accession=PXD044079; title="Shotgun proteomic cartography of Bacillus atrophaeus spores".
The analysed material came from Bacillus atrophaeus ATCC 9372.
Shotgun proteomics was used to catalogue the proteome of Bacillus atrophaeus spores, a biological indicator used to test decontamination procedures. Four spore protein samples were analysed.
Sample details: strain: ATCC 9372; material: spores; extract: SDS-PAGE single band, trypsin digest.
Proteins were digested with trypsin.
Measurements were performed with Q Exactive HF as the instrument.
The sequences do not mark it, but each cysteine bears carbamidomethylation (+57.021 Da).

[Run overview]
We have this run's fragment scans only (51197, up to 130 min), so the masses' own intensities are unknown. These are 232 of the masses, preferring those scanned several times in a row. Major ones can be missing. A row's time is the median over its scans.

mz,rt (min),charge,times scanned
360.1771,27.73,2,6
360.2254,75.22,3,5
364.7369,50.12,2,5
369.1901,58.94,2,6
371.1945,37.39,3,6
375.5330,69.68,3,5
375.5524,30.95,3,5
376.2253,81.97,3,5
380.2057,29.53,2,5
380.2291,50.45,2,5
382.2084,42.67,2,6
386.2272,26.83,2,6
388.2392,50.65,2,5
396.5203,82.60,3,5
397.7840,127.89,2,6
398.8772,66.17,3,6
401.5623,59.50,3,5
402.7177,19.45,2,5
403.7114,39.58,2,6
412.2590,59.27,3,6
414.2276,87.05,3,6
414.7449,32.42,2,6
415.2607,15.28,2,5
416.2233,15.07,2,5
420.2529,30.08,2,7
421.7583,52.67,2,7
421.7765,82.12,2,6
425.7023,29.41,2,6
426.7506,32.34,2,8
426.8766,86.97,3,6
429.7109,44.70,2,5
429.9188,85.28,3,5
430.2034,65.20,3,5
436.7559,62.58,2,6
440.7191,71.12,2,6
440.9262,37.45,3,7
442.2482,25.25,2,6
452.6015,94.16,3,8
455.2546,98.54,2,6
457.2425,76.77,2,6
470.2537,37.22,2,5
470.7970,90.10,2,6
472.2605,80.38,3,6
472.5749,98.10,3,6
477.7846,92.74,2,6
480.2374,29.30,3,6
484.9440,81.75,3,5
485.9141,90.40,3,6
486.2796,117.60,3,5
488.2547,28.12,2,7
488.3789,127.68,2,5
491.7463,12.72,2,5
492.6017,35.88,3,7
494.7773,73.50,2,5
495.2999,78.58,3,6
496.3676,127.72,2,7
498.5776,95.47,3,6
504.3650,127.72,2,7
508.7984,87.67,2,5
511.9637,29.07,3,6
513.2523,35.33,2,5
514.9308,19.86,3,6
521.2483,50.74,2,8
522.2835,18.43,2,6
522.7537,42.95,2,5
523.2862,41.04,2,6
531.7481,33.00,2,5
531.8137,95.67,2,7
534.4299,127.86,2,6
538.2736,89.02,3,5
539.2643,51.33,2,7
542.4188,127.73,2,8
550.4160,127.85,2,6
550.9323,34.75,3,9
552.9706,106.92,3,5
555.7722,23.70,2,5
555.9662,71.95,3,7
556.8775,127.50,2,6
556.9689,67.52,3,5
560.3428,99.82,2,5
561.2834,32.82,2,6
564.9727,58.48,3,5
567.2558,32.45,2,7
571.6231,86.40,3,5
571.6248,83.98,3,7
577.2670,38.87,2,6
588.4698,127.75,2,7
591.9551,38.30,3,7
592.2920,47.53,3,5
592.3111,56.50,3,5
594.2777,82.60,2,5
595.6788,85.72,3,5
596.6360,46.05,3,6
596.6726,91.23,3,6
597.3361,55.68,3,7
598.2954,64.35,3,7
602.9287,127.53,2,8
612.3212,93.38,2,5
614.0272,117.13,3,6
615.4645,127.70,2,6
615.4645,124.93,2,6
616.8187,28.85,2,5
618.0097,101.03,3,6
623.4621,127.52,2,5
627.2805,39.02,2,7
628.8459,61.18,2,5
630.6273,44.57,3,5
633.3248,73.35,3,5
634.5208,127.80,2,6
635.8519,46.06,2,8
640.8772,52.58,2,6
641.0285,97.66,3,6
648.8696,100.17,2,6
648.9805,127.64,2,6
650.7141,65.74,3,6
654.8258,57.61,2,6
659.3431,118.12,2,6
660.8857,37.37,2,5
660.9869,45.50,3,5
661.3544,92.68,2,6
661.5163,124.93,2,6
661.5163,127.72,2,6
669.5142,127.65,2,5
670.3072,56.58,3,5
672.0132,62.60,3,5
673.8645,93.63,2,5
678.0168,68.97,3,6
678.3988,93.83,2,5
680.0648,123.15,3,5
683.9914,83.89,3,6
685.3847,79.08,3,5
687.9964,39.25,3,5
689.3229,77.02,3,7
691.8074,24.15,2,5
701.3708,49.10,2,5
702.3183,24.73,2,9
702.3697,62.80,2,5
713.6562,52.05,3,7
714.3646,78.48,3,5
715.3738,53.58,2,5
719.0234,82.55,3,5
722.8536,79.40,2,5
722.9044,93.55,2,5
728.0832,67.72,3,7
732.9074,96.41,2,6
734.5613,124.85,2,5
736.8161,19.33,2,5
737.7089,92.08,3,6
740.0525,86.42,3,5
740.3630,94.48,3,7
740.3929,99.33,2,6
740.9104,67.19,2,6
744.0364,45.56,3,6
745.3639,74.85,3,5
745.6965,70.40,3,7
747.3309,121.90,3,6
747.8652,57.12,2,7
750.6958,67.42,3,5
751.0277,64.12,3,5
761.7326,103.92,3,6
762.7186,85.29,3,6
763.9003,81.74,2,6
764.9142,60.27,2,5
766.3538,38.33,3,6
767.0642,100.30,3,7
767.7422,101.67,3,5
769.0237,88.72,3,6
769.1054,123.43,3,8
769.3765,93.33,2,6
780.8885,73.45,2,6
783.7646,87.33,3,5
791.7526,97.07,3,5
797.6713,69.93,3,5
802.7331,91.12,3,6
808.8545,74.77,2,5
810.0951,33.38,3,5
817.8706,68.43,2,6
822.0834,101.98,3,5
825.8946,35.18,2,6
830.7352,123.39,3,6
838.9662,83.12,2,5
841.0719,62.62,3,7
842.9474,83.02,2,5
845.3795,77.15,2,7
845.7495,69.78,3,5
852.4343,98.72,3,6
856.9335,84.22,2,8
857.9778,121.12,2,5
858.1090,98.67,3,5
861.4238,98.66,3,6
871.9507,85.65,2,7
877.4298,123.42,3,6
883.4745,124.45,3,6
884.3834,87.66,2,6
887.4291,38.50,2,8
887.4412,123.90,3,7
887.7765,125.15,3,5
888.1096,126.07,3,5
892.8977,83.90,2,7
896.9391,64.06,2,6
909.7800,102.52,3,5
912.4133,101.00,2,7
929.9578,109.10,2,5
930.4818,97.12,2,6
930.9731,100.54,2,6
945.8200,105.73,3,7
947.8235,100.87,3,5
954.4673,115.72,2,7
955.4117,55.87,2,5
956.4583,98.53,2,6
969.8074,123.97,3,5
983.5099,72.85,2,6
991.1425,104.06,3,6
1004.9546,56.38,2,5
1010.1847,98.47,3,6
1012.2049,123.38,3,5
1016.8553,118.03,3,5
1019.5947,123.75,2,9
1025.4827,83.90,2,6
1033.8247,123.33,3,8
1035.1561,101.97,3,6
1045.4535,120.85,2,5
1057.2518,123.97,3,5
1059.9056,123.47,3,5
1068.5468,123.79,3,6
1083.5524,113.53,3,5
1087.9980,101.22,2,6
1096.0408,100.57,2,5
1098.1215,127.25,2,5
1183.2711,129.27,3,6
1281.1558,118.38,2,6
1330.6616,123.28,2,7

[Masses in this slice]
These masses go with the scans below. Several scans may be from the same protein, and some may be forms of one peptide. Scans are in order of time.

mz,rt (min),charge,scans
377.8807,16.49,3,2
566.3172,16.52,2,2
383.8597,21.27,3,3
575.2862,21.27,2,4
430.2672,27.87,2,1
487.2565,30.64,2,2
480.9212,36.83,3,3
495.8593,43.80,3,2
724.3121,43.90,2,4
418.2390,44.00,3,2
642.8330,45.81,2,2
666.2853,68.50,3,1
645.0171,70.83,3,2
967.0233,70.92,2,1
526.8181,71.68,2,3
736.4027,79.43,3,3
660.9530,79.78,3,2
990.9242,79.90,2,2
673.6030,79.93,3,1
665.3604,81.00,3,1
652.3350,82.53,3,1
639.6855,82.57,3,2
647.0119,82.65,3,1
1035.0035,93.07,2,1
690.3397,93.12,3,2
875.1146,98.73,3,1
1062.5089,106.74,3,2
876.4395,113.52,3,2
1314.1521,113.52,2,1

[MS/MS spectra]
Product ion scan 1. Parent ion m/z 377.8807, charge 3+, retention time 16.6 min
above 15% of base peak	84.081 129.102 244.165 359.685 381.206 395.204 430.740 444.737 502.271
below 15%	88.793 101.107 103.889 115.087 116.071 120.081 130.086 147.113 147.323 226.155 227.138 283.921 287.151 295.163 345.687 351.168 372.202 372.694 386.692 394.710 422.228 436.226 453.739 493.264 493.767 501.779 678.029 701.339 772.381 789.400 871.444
Peptide call: FRREEAVPK (almost certain)
From: 2-methylcitrate dehydratase (prpD, A0ABM5LYS3)
Assignments: y1 at 147.113, y2 at 244.165, b4++ at 295.163, b5++ at 359.685, b6 at 789.400, b6++ at 395.204, b7++ at 444.737, b8++ at 493.264, y1-H2O at 129.102, y1-NH3 at 130.086, y2-H2O at 226.155, y2-NH3 at 227.138, b2-NH3 at 287.151, b5-NH3 at 701.339, b5-NH3++ at 351.168, b6-NH3++ at 386.692, b7-NH3 at 871.444, b7-NH3++ at 436.226, precursor-NH3+++ at 372.202, imm(K-NH3) at 84.081, imm(K) at 101.107, imm(F) at 120.081, b8++ isotope at 493.767

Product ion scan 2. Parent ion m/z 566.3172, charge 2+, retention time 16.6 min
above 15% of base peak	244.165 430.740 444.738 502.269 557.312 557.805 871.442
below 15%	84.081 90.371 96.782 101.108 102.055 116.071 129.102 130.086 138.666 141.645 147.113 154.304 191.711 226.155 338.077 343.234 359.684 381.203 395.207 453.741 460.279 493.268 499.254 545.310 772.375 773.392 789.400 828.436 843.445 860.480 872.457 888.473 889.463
Same neutral mass as scan 1, in a different charge state and at about the same time. Shared peaks include that scan's b5++, b6, b6++, b7++, b8++, y1 and y2.
Peptide call: FRREEAVPK (almost certain)
From: 2-methylcitrate dehydratase (prpD, A0ABM5LYS3)
Assignments: y1 at 147.113, y2 at 244.165, y3 at 343.234, b3 at 460.279, b5++ at 359.684, b6 at 789.400, b6++ at 395.207, b7 at 888.473, b7++ at 444.738, b8++ at 493.268, y1-H2O at 129.102, y1-NH3 at 130.086, y2-H2O at 226.155, b6-NH3 at 772.375, b7-NH3 at 871.442, a7 at 860.480, precursor-H2O++ at 557.312, precursor-NH3++ at 557.805, imm(K-NH3) at 84.081, imm(K) at 101.108, imm(E) at 102.055

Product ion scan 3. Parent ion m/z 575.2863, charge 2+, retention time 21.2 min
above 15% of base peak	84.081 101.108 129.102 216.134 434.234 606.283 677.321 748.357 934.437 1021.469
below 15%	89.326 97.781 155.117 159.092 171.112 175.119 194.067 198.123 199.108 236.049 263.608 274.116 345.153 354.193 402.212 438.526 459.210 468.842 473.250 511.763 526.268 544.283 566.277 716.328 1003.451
Peptide call: KSWAAGDATSR (almost certain)
From: 2-methylcitrate dehydratase (prpD, A0ABM5LYS3)
Assignments: y1 at 175.119, y4 at 434.234, y6 at 606.283, y7 at 677.321, y8 at 748.357, y9 at 934.437, y10 at 1021.469, b2 at 216.134, b3 at 402.212, b4 at 473.250, b5 at 544.283, y9-NH3++ at 459.210, y10-H2O at 1003.451, b2-H2O at 198.123, b2-NH3 at 199.108, a1 at 101.108, precursor-H2O++ at 566.277, int(SW) at 274.116, int(SWA) at 345.153, imm(K-NH3) at 84.081, imm(W) at 159.092

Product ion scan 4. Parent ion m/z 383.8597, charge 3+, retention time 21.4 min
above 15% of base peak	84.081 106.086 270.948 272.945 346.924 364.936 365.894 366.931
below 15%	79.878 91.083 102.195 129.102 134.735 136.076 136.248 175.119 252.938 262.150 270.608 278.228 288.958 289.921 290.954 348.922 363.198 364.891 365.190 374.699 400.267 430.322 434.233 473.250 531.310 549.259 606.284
Same neutral mass as scan 3, in a different charge state and at about the same time. The peaks in common include that scan's b4, y1, y4 and y6.
Peptide call: KSWAAGDATSR (highly likely)
From: 2-methylcitrate dehydratase (prpD, A0ABM5LYS3)
Assignments: y1 at 175.119, y2 at 262.150, y3 at 363.198, y4 at 434.233, y5 at 549.259, y6 at 606.284, b4 at 473.250, imm(K-NH3) at 84.081

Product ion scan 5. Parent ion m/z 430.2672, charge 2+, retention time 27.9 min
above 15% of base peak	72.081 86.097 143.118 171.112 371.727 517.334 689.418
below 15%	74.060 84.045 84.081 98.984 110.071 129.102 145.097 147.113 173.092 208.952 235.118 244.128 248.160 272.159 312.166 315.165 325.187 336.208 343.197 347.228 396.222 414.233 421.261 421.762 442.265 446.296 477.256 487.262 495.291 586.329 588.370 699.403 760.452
Peptide call: VATAAVVTK (almost certain)
From: 2-methylcitrate dehydratase (prpD, A0ABM5LYS3)
Assignments: y1 at 147.113, y2 at 248.160, y3 at 347.228, y4 at 446.296, y5 at 517.334, y6 at 588.370, y7 at 689.418, y8 at 760.452, b2 at 171.112, b3 at 272.159, b4 at 343.197, b5 at 414.233, y1-H2O at 129.102, y7-H2O++ at 336.208, y8-H2O++ at 371.727, b4-H2O at 325.187, b5-H2O at 396.222, b6-H2O at 495.291, a2 at 143.118, precursor-H2O++ at 421.261, int(AT-CO) at 145.097, int(AT) at 173.092, int(ATA) at 244.128, int(ATAA) at 315.165, imm(V) at 72.081, imm(T) at 74.060, imm(K-NH3) at 84.081

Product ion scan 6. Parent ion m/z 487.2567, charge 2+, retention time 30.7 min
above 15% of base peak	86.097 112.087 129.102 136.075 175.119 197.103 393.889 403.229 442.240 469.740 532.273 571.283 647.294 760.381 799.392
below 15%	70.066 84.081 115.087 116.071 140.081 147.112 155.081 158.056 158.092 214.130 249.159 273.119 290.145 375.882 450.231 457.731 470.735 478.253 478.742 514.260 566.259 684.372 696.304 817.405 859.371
Peptide call: GRLDEIDR (almost certain)
From: 2-methylcitrate dehydratase (prpD, A0ABM5LYS3)
Assignments: y1 at 175.119, y2 at 290.145, y3 at 403.229, y4 at 532.273, y5 at 647.294, y6 at 760.381, b2 at 214.130, b4 at 442.240, b5 at 571.283, b6 at 684.372, b7 at 799.392, y1-NH3 at 158.092, y2-NH3 at 273.119, y4-H2O at 514.260, y7-NH3++ at 450.231, b2-NH3 at 197.103, precursor-H2O++ at 478.253, precursor-NH3++ at 478.742, imm(L/I) at 86.097, imm(R-NH3) at 112.087

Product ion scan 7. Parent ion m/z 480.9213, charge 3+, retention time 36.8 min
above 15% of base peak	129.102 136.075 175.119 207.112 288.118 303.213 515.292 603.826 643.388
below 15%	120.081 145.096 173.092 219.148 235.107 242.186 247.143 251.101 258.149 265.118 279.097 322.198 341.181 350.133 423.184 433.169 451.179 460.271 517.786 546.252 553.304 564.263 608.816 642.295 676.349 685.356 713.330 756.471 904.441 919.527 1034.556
Peptide call: AYTADYLKPDKR (almost certain)
From: 2-methylcitrate dehydratase (prpD, A0ABM5LYS3)
Assignments: y1 at 175.119, y2 at 303.213, y4 at 515.292, y4++ at 258.149, y5 at 643.388, y5++ at 322.198, y6 at 756.471, y7 at 919.527, y7++ at 460.271, y8 at 1034.556, y8++ at 517.786, y9++ at 553.304, y10++ at 603.826, y11++ at 685.356, b2 at 235.107, y11-H2O++ at 676.349, a2 at 207.112, int(TA-CO) at 145.096, int(TA) at 173.092, int(LK) at 242.186, int(DY-CO) at 251.101, int(YT) at 265.118, int(DY) at 279.097, int(TAD) at 288.118, int(KPD) at 341.181, int(ADY) at 350.133, int(YTAD) at 451.179, imm(Y) at 136.075

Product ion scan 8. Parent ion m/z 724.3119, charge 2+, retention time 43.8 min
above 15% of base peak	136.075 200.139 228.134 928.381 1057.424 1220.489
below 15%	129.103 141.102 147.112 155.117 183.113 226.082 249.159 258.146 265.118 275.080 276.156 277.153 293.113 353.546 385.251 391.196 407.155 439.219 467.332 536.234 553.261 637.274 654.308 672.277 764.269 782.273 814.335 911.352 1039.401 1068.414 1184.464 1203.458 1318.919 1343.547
Peptide call: NIYENCTNYEK (almost certain)
From: 2-methylcitrate dehydratase (prpD, A0ABM5LYS3)
Assignments: y1 at 147.112, y2 at 276.156, y3 at 439.219, y4 at 553.261, y5 at 654.308, y6 at 814.335, y7 at 928.381, y8 at 1057.424, y9 at 1220.489, b2 at 228.134, b3 at 391.196, y1-H2O at 129.103, y2-H2O at 258.146, y4-NH3 at 536.234, y7-NH3 at 911.352, y9-NH3 at 1203.458, a2 at 200.139, int(IY-CO) at 249.159, int(YE-CO) at 265.118, int(NC) at 275.080, int(IY) at 277.153, int(YE) at 293.113, int(YEN) at 407.155, imm(Y) at 136.075

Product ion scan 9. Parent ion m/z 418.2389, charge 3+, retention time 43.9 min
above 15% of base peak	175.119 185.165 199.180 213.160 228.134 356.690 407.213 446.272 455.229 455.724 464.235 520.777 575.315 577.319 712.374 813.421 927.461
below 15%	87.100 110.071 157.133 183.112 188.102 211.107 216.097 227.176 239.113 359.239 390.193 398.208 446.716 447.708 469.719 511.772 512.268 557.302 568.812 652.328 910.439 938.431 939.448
Peptide call: VLINTHESAIR (almost certain)
From: 2-methylcitrate dehydratase (prpD, A0ABM5LYS3)
Assignments: y1 at 175.119, y3 at 359.239, y4 at 446.272, y5 at 575.315, y6 at 712.374, y6++ at 356.690, y7 at 813.421, y7++ at 407.213, y8 at 927.461, y8++ at 464.235, y9++ at 520.777, y10++ at 577.319, b2 at 213.160, y5-H2O at 557.302, y7-H2O++ at 398.208, y8-NH3 at 910.439, y8-H2O++ at 455.229, y8-NH3++ at 455.724, y9-H2O++ at 511.772, y9-NH3++ at 512.268, y10-NH3++ at 568.812, a2 at 185.165, int(NT-CO) at 188.102, int(LI-CO) at 199.180, int(NT) at 216.097, int(LI) at 227.176, int(IN) at 228.134, int(TH) at 239.113, imm(H) at 110.071

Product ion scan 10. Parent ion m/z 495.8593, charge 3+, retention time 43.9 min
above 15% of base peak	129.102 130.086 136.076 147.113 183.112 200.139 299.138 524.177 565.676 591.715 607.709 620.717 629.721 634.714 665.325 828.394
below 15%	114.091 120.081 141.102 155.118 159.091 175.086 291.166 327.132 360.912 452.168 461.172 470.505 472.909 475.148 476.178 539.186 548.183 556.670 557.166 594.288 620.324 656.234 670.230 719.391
Peptide call: NIYENCTNYEK with a calcium ion in place of two protons (+37.947 Da) (unlocalised) (about even)
From: 2-methylcitrate dehydratase (prpD, A0ABM5LYS3), if the peptide is right
Assignments: y1 at 147.113, y8++ at 548.183, y9++ at 629.721, y1-H2O at 129.102, y1-NH3 at 130.086, y8-H2O++ at 539.186, y9-H2O++ at 620.717, a2 at 200.139, imm(Y) at 136.076

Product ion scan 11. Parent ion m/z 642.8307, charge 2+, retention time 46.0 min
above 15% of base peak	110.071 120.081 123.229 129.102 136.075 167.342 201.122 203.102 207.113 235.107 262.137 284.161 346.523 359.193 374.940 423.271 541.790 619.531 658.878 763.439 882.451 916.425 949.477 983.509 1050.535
Peptide call: AYTADYLKPDK (less likely)
From: 2-methylcitrate dehydratase (prpD, A0ABM5LYS3), if the peptide is right
Assignments: y2 at 262.137, y3 at 359.193, y6 at 763.439, y9 at 1050.535, b2 at 235.107, y1-H2O at 129.102, a2 at 207.113, imm(Y) at 136.075

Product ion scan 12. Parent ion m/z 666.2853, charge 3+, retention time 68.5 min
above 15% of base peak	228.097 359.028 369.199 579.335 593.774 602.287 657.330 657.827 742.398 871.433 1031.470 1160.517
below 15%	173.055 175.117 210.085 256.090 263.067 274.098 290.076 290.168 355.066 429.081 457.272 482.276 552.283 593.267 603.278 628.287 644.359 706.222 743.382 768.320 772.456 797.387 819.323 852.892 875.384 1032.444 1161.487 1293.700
Peptide call: DGTSTDM[+15.9949]IECEYPLGHR (almost certain)
From: 2-methylcitrate dehydratase (prpD, A0ABM5LYS3)
Assignments: y1 at 175.117, y3 at 369.199, y4 at 482.276, y5 at 579.335, y5++ at 290.168, y6 at 742.398, y7 at 871.433, y8 at 1031.470, y9 at 1160.517, y12++ at 768.320, b2 at 173.055, b3 at 274.098, y10-H2O++ at 628.287, b3-H2O at 256.090, b7-H2O at 706.222, b8-H2O at 819.323, int(DM[+15.9949]) at 263.067, int(EC) at 290.076

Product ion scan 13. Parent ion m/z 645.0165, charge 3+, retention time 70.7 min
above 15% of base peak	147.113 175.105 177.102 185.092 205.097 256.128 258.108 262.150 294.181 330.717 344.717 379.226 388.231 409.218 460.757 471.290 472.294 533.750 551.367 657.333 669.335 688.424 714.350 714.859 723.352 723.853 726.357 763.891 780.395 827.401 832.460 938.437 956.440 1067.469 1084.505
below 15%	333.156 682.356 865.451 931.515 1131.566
Peptide call: LARPLHSYVM[+15.9949]ENVLFK (almost certain)
From: 2-methylcitrate dehydratase (prpD, A0ABM5LYS3)
Assignments: y1 at 147.113, y2 at 294.181, b5 at 551.367, b6 at 688.424, b6++ at 344.717, b7++ at 388.231, b11++ at 657.333, b12++ at 714.350, b13++ at 763.891, y7-CH4SO at 832.460, b7-H2O++ at 379.226, b8-H2O++ at 460.757

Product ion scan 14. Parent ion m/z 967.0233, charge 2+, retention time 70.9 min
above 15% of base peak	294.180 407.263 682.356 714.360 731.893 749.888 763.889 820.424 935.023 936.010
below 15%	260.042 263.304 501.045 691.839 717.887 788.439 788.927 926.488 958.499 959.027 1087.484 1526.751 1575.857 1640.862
The same neutral mass as scan 13, at another charge and at about the same time. The peaks in common include scan 13's b12++, b13++ and y2.
Peptide call: LARPLHSYVM[+15.9949]ENVLFK (highly likely)
From: 2-methylcitrate dehydratase (prpD, A0ABM5LYS3)
Assignments: y2 at 294.180, y3 at 407.263, y11++ at 691.839, b12++ at 714.360, b13++ at 763.889, b14++ at 820.424, b14-CH4SO at 1575.857, precursor-CH4SO++ at 935.023, precursor-NH3++ at 958.499

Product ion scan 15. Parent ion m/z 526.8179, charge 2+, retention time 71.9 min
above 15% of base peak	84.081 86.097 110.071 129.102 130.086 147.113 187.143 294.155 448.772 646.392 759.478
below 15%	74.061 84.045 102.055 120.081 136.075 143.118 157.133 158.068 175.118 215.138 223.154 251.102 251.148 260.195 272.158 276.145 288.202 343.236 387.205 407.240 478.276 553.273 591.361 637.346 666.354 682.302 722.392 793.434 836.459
Peptide call: GVHLAIMAIK (almost certain)
From: 2-methylcitrate dehydratase (prpD, A0ABM5LYS3)
Assignments: y1 at 147.113, y2 at 260.195, y6 at 646.392, y7 at 759.478, y8++ at 448.772, b3 at 294.155, b4 at 407.240, b5 at 478.276, b6 at 591.361, b7 at 722.392, b8 at 793.434, y1-NH3 at 130.086, b3-H2O at 276.145, a2 at 129.102, int(HL-CO) at 223.154, int(HL) at 251.148, int(AIMA) at 387.205, imm(K-NH3) at 84.081, imm(L/I) at 86.097, imm(H) at 110.071
Probable co-eluting peptide: TLGLIYSQR [z=2] - y1 at 175.118, b2 at 215.138, b3 at 272.158, y4 at 553.273, y5 at 666.354, y7 at 836.459

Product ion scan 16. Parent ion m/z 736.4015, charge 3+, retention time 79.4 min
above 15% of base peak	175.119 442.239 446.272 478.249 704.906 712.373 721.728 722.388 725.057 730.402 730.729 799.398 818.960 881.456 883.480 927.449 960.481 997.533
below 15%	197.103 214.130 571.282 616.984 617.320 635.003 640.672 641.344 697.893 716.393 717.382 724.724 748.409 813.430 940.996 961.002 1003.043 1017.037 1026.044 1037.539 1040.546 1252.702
Against scan 9, the neutral mass is about 954.49 Da heavier. The peaks in common include scan 9's y1, y4, y6, y7 and y8.
Peptide call: GRLDEIDRVLINTHESAIR (almost certain)
From: 2-methylcitrate dehydratase (prpD, A0ABM5LYS3)
Assignments: y1 at 175.119, y4 at 446.272, y6 at 712.373, y7 at 813.430, y8 at 927.449, y9 at 1040.546, y11 at 1252.702, y12++ at 704.906, y14++ at 818.960, y15++ at 883.480, y16++ at 940.996, y17++ at 997.533, b2 at 214.130, b4 at 442.239, b5 at 571.282, b7 at 799.398, b8++ at 478.249, b12++ at 697.893, b13++ at 748.409, b15++ at 881.456, b18++ at 1017.037, b2-NH3 at 197.103, b9-NH3 at 1037.539, precursor-H2O+++ at 730.402, precursor-NH3+++ at 730.729

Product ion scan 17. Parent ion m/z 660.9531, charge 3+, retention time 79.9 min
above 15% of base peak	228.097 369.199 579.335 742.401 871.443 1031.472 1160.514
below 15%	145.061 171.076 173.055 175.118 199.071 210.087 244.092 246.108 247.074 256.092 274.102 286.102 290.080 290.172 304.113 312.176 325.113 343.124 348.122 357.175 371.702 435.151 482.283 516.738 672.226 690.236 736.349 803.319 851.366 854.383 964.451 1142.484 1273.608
Relative to scan 12, the neutral mass is about 16.00 Da lighter. The peaks in common include scan 12's y3, y4, y5, y5++, y6, y7, y8 and y9.
Peptide call: DGTSTDMIECEYPLGHR (almost certain)
From: 2-methylcitrate dehydratase (prpD, A0ABM5LYS3)
Assignments: y1 at 175.118, y2 at 312.176, y3 at 369.199, y4 at 482.283, y5 at 579.335, y5++ at 290.172, y6 at 742.401, y6++ at 371.702, y7 at 871.443, y8 at 1031.472, y9 at 1160.514, y10 at 1273.608, y14++ at 854.383, b2 at 173.055, b3 at 274.102, b3-H2O at 256.092, b4-H2O at 343.124, b7-H2O at 690.236, b8-H2O at 803.319, a2 at 145.061, a3 at 246.108, int(DM) at 247.074, int(STD-H2O) at 286.102, int(EC) at 290.080, int(STD) at 304.113, int(TDM) at 348.122, int(STDM) at 435.151

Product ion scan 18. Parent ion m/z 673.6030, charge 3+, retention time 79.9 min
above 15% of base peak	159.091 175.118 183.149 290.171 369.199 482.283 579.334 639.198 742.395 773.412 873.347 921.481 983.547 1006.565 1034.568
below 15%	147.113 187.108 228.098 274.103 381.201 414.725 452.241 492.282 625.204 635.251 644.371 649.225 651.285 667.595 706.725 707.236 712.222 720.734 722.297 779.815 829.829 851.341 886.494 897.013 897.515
Peptide call: DGTSTDMIECEYPLGHR with a potassium ion in place of a proton (+37.956 Da) (unlocalised) (about even)
From: 2-methylcitrate dehydratase (prpD, A0ABM5LYS3), if the peptide is right
Assignments: y1 at 175.118, y3 at 369.199, y4 at 482.283, y5 at 579.334, y5++ at 290.171, y6 at 742.395, y13++ at 829.829, y14++ at 873.347, b3 at 274.103, precursor-H2O+++ at 667.595

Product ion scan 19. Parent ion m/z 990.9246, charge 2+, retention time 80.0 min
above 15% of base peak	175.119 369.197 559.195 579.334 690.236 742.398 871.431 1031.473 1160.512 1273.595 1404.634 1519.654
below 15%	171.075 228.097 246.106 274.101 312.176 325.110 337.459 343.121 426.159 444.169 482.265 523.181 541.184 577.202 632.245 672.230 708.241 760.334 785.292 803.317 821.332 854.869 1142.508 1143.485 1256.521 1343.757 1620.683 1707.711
Same neutral mass as scan 17, in a different charge state and at about the same time. Recurring here: that scan's y2, y3, y5, y6, y7, y8, y9 and y10.
Peptide call: DGTSTDMIECEYPLGHR (almost certain)
From: 2-methylcitrate dehydratase (prpD, A0ABM5LYS3)
Assignments: y1 at 175.119, y2 at 312.176, y3 at 369.197, y5 at 579.334, y6 at 742.398, y7 at 871.431, y8 at 1031.473, y9 at 1160.512, y10 at 1273.595, y11 at 1404.634, y12 at 1519.654, y12++ at 760.334, b3 at 274.101, b6 at 577.202, b7 at 708.241, b8 at 821.332, y9-H2O at 1142.508, y9-NH3 at 1143.485, b4-H2O at 343.121, b5-H2O at 444.169, b6-H2O at 559.195, b7-H2O at 690.236, b8-H2O at 803.317, a3 at 246.106

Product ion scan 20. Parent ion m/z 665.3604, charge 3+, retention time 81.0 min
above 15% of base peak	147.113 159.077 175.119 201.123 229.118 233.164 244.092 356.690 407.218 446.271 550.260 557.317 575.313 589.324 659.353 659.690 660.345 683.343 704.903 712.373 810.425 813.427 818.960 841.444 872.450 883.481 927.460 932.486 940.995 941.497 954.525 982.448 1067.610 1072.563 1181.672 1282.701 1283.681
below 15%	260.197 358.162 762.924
Compared with scan 16, the neutral mass is about 213.12 Da lighter. Recurring here: scan 16's y4, y6, y7, y8, y12++, y14++, y15++ and y16++. Shifted by that mass: that scan's b4 to 229.118 (b2 here), b5 to 358.162 (b3 here).
Peptide call: LDEIDRVLINTHESAIR (almost certain)
From: 2-methylcitrate dehydratase (prpD, A0ABM5LYS3)
Assignments: y1 at 175.119, y4 at 446.271, y5 at 575.313, y6 at 712.373, y6++ at 356.690, y7 at 813.427, y7++ at 407.218, y8 at 927.460, y12++ at 704.903, y14++ at 818.960, y15++ at 883.481, y15+++ at 589.324, y16++ at 940.995, b2 at 229.118, b3 at 358.162, b7 at 841.444, b8 at 954.525, b9 at 1067.610, b11 at 1282.701, y16-NH3++ at 932.486, a2 at 201.123, precursor-H2O+++ at 659.353, precursor-NH3+++ at 659.690, int(SA) at 159.077, y16++ isotope at 941.497

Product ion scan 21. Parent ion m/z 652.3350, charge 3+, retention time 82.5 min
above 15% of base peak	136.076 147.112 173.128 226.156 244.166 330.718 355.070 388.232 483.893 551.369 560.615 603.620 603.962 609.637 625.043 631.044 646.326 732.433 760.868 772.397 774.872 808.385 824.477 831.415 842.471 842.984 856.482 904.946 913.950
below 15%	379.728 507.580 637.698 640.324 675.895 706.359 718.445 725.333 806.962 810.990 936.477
Peptide call: LARPLHSYVMENVLFK + a calcium ion in place of two protons (+37.947 Da) (site open) (about even)
From: 2-methylcitrate dehydratase (prpD, A0ABM5LYS3), if the peptide is right
Assignments: y1 at 147.112, b5 at 551.369, b7++ at 388.232, b12++ at 725.333, b13++ at 774.872, b14++ at 831.415, b15++ at 904.946, precursor-H2O+++ at 646.326, imm(Y) at 136.076

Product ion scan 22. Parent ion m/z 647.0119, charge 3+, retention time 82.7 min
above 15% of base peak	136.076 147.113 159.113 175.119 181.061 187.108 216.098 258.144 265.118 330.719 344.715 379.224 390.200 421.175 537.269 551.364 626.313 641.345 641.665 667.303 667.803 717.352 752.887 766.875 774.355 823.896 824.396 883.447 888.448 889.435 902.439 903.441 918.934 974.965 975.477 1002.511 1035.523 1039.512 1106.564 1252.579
Peptide call: LARPLHSYVMENVLFK with a sodium ion in place of a proton (+21.982 Da); the site is not settled (about even)
From: 2-methylcitrate dehydratase (prpD, A0ABM5LYS3), if the peptide is right
Assignments: y1 at 147.113, y7 at 902.439, y10++ at 626.313, b5 at 551.364, b6++ at 344.715, b12++ at 717.352, b13++ at 766.875, b7-H2O++ at 379.224, b15-NH3++ at 888.448, precursor-NH3+++ at 641.345, imm(Y) at 136.076

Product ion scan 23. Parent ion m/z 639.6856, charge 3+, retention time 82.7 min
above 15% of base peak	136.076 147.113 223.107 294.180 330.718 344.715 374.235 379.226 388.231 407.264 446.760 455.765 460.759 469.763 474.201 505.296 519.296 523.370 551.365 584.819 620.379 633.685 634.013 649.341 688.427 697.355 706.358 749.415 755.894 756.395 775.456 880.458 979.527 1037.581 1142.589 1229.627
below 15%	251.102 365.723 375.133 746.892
Relative to scan 13, this peptide measures about 15.99 Da lighter. Shared peaks include scan 13's b5, b6, b6++, b7++, y1 and y2. Moved by the same mass, divided by the ion's charge: that scan's b11++ to 649.341, b12++ to 706.358, b13++ to 755.894.
Peptide call: LARPLHSYVMENVLFK (almost certain)
From: 2-methylcitrate dehydratase (prpD, A0ABM5LYS3)
Assignments: y1 at 147.113, y2 at 294.180, y3 at 407.264, y5 at 620.379, y6 at 749.415, y7 at 880.458, y8 at 979.527, y9 at 1142.589, y10 at 1229.627, b5 at 551.365, b6 at 688.427, b6++ at 344.715, b7 at 775.456, b7++ at 388.231, b8++ at 469.763, b9 at 1037.581, b9++ at 519.296, b10++ at 584.819, b11++ at 649.341, b12++ at 706.358, b13++ at 755.894, b7-H2O++ at 379.226, b8-H2O++ at 460.759, b12-H2O++ at 697.355, b13-H2O++ at 746.892, a5 at 523.370, precursor-H2O+++ at 633.685, precursor-NH3+++ at 634.013, int(SY-CO) at 223.107, int(SY) at 251.102, int(MEN) at 375.133, int(VMEN) at 474.201, imm(Y) at 136.076, b13++ isotope at 756.395

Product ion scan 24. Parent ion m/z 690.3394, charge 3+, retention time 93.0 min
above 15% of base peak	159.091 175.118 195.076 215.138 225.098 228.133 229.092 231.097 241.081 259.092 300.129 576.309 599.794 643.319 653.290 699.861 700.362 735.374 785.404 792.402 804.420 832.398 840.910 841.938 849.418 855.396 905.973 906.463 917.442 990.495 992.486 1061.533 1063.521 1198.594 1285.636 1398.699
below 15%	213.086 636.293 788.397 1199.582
Peptide call: EEINNALSHAWIDNSSLR (almost certain)
From: 2-methylcitrate dehydratase (prpD, A0ABM5LYS3)
Assignments: y1 at 175.118, y5 at 576.309, y7 at 804.420, y8 at 990.495, y9 at 1061.533, y10 at 1198.594, y10++ at 599.794, y11 at 1285.636, y11++ at 643.319, y12 at 1398.699, y12++ at 699.861, y13++ at 735.374, y14++ at 792.402, y15++ at 849.418, y16++ at 905.973, b2 at 259.092, y15-NH3++ at 840.910, b2-H2O at 241.081, b6-H2O at 653.290, a2 at 231.097, int(SH) at 225.098, int(IN) at 228.133, int(NN) at 229.092, int(NNA) at 300.129, imm(W) at 159.091, y12++ isotope at 700.362

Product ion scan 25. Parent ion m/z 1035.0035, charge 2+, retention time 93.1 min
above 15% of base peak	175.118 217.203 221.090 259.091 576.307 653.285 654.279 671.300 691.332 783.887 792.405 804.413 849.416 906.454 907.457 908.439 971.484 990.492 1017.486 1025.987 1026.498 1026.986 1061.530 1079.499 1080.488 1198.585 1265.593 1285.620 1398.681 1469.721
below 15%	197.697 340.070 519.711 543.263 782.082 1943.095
Same neutral mass as scan 24, in a different charge state and at about the same time. The peaks in common include that scan's y5, y7, y8, y9, y10, y11, y14++ and y15++.
Peptide call: EEINNALSHAWIDNSSLR (almost certain)
From: 2-methylcitrate dehydratase (prpD, A0ABM5LYS3)
Assignments: y1 at 175.118, y5 at 576.307, y6 at 691.332, y7 at 804.413, y8 at 990.492, y9 at 1061.530, y10 at 1198.585, y11 at 1285.620, y13 at 1469.721, y14++ at 792.405, y15++ at 849.416, b2 at 259.091, b6 at 671.300, b10 at 1079.499, b11 at 1265.593, y14-NH3++ at 783.887, b6-H2O at 653.285, precursor-H2O++ at 1025.987, precursor-NH3++ at 1026.498

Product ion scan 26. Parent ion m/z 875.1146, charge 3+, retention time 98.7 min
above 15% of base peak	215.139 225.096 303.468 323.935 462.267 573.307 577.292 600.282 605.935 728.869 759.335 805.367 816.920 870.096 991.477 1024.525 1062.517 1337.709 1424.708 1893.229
Peptide call: LLGGGREEINNALSHAWIDN[+0.9840]SSLR (about even)
From: 2-methylcitrate dehydratase (prpD, A0ABM5LYS3), if the peptide is right
Assignments: y4 at 462.267, y5 at 577.292, y8 at 991.477, y9 at 1062.517, y10++ at 600.282, b13 at 1337.709, b16++ at 816.920

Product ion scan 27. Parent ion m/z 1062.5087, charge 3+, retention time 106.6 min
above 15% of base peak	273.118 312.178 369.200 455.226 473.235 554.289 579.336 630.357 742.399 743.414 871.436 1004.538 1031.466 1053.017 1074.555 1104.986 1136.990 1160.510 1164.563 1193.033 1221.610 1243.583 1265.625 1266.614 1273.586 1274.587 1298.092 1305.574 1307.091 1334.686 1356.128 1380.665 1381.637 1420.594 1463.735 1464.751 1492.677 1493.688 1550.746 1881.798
Peptide call: SISNAVQVIFKDGTSTDM[+15.9949]IECEYPLGHR via the M+2 peak (more likely than not); SISNAVQ[+0.9840]VIFKDGTSTDM[+15.9949]IECEYPLGHR via the M+1 peak (less likely)
The 1 Da shift has two readings: isotope or deamidation.
From: 2-methylcitrate dehydratase (prpD, A0ABM5LYS3)
Assignments (top candidate): y2 at 312.178, y3 at 369.200, y5 at 579.336, y6 at 742.399, y7 at 871.436, y8 at 1031.466, y9 at 1160.510, y10 at 1273.586, y16 at 1881.798, y20++ at 1193.033, y23++ at 1356.128, b5 at 473.235, y22-NH3++ at 1298.092, b5-H2O at 455.226, b6-H2O at 554.289, int(SNA) at 273.118, y10 isotope at 1274.587

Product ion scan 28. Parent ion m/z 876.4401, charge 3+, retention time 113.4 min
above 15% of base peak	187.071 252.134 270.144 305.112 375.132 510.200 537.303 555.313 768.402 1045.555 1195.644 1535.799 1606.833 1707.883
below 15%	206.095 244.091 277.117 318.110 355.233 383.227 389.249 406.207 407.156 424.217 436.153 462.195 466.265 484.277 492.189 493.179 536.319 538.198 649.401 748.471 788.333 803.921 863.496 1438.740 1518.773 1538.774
Peptide call: GEMGYPTALTAPGWGFQDVLFNKK (almost certain)
From: 2-methylcitrate dehydratase (prpD, A0ABM5LYS3)
Assignments: y3 at 389.249, y4 at 536.319, y5 at 649.401, y6 at 748.471, y7 at 863.496, y10 at 1195.644, y12 at 1438.740, y13 at 1535.799, y13++ at 768.402, y14 at 1606.833, y14++ at 803.921, y15 at 1707.883, y19++ at 1045.555, b2 at 187.071, b3 at 318.110, b4 at 375.132, b5 at 538.198, y13-NH3 at 1518.773, a5 at 510.200, int(QD) at 244.091, int(PTA-H2O) at 252.134, int(PTA) at 270.144, int(PTAL) at 383.227, int(PTALT) at 484.277, int(PTALTA) at 555.313

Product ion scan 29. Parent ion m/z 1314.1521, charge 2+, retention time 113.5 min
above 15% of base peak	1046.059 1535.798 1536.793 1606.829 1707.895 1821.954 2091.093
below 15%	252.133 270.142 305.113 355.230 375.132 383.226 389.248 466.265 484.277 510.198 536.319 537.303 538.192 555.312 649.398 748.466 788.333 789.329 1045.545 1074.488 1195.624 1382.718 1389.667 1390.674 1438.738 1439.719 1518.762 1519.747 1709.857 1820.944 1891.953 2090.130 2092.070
The same neutral mass as scan 28, at another charge and at about the same time. Shared peaks include scan 28's y5, y6, y10, y12, y13, y14, y15 and y19++.
Peptide call: GEMGYPTALTAPGWGFQDVLFNKK (almost certain)
From: 2-methylcitrate dehydratase (prpD, A0ABM5LYS3)
Assignments: y3 at 389.248, y4 at 536.319, y5 at 649.398, y6 at 748.466, y10 at 1195.624, y12 at 1438.738, y13 at 1535.798, y14 at 1606.829, y15 at 1707.895, y16 at 1820.944, y19 at 2090.130, y19++ at 1045.545, b4 at 375.132, b5 at 538.192, y13-NH3 at 1518.762, b8-H2O at 789.329, b11-H2O at 1074.488, a5 at 510.198, int(PTA-H2O) at 252.133, int(PTA) at 270.142, int(PTAL) at 383.226, int(PTALTA) at 555.312, y13 isotope at 1536.793, y16 isotope at 1821.954

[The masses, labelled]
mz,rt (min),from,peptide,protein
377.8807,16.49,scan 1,FRREEAVPK,prpD
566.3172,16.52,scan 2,FRREEAVPK,prpD
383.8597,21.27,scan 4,KSWAAGDATSR,prpD
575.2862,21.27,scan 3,KSWAAGDATSR,prpD
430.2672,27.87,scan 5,VATAAVVTK,prpD
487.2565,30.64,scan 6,GRLDEIDR,prpD
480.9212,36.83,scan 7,AYTADYLKPDKR,prpD
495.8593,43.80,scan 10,NIYENCTNYEK with a calcium ion in place of two protons (+37.947 Da) (unlocalised) (only a guess),"prpD, if the peptide is right"
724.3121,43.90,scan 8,NIYENCTNYEK,prpD
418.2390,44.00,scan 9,VLINTHESAIR,prpD
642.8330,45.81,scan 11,AYTADYLKPDK (only a guess),"prpD, if the peptide is right"
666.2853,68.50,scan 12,DGTSTDM[+15.9949]IECEYPLGHR,prpD
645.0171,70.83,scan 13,LARPLHSYVM[+15.9949]ENVLFK,prpD
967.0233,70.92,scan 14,LARPLHSYVM[+15.9949]ENVLFK,prpD
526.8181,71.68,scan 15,GVHLAIMAIK,prpD
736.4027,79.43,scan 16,GRLDEIDRVLINTHESAIR,prpD
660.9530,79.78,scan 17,DGTSTDMIECEYPLGHR,prpD
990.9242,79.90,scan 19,DGTSTDMIECEYPLGHR,prpD
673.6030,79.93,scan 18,DGTSTDMIECEYPLGHR with a potassium ion in place of a proton (+37.956 Da) (unlocalised) (only a guess),"prpD, if the peptide is right"
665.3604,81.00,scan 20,LDEIDRVLINTHESAIR,prpD
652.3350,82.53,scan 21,"LARPLHSYVMENVLFK plus a calcium ion in place of two protons (+37.947 Da), site not determined (only a guess)","prpD, if the peptide is right"
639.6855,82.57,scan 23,LARPLHSYVMENVLFK,prpD
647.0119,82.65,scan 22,LARPLHSYVMENVLFK with a sodium ion in place of a proton (+21.982 Da) (unlocalised) (only a guess),"prpD, if the peptide is right"
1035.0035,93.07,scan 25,EEINNALSHAWIDNSSLR,prpD
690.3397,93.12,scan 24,EEINNALSHAWIDNSSLR,prpD
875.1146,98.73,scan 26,LLGGGREEINNALSHAWIDN[+0.9840]SSLR (uncertain),"prpD, if the peptide is right"
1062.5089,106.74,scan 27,SISNAVQVIFKDGTSTDM[+15.9949]IECEYPLGHR via the M+2 peak (uncertain),prpD
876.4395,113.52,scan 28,GEMGYPTALTAPGWGFQDVLFNKK,prpD
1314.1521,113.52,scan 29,GEMGYPTALTAPGWGFQDVLFNKK,prpD

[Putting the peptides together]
- Scans 1, 2, 3, 4, 5, 6, 7, 8, 9, 12, 13, 14, 15, 16, 17, 19, 20, 23, 24, 25, 27, 28 and 29: 15 peptides of 2-methylcitrate dehydratase (prpD, A0ABM5LYS3). These scans cover residues 175-183, 190-207, 219-263, 267-282, 307-325, 385-433 and 453-463 of its 477 residues. Scans 10, 11, 18, 21, 22 and 26 may belong here too.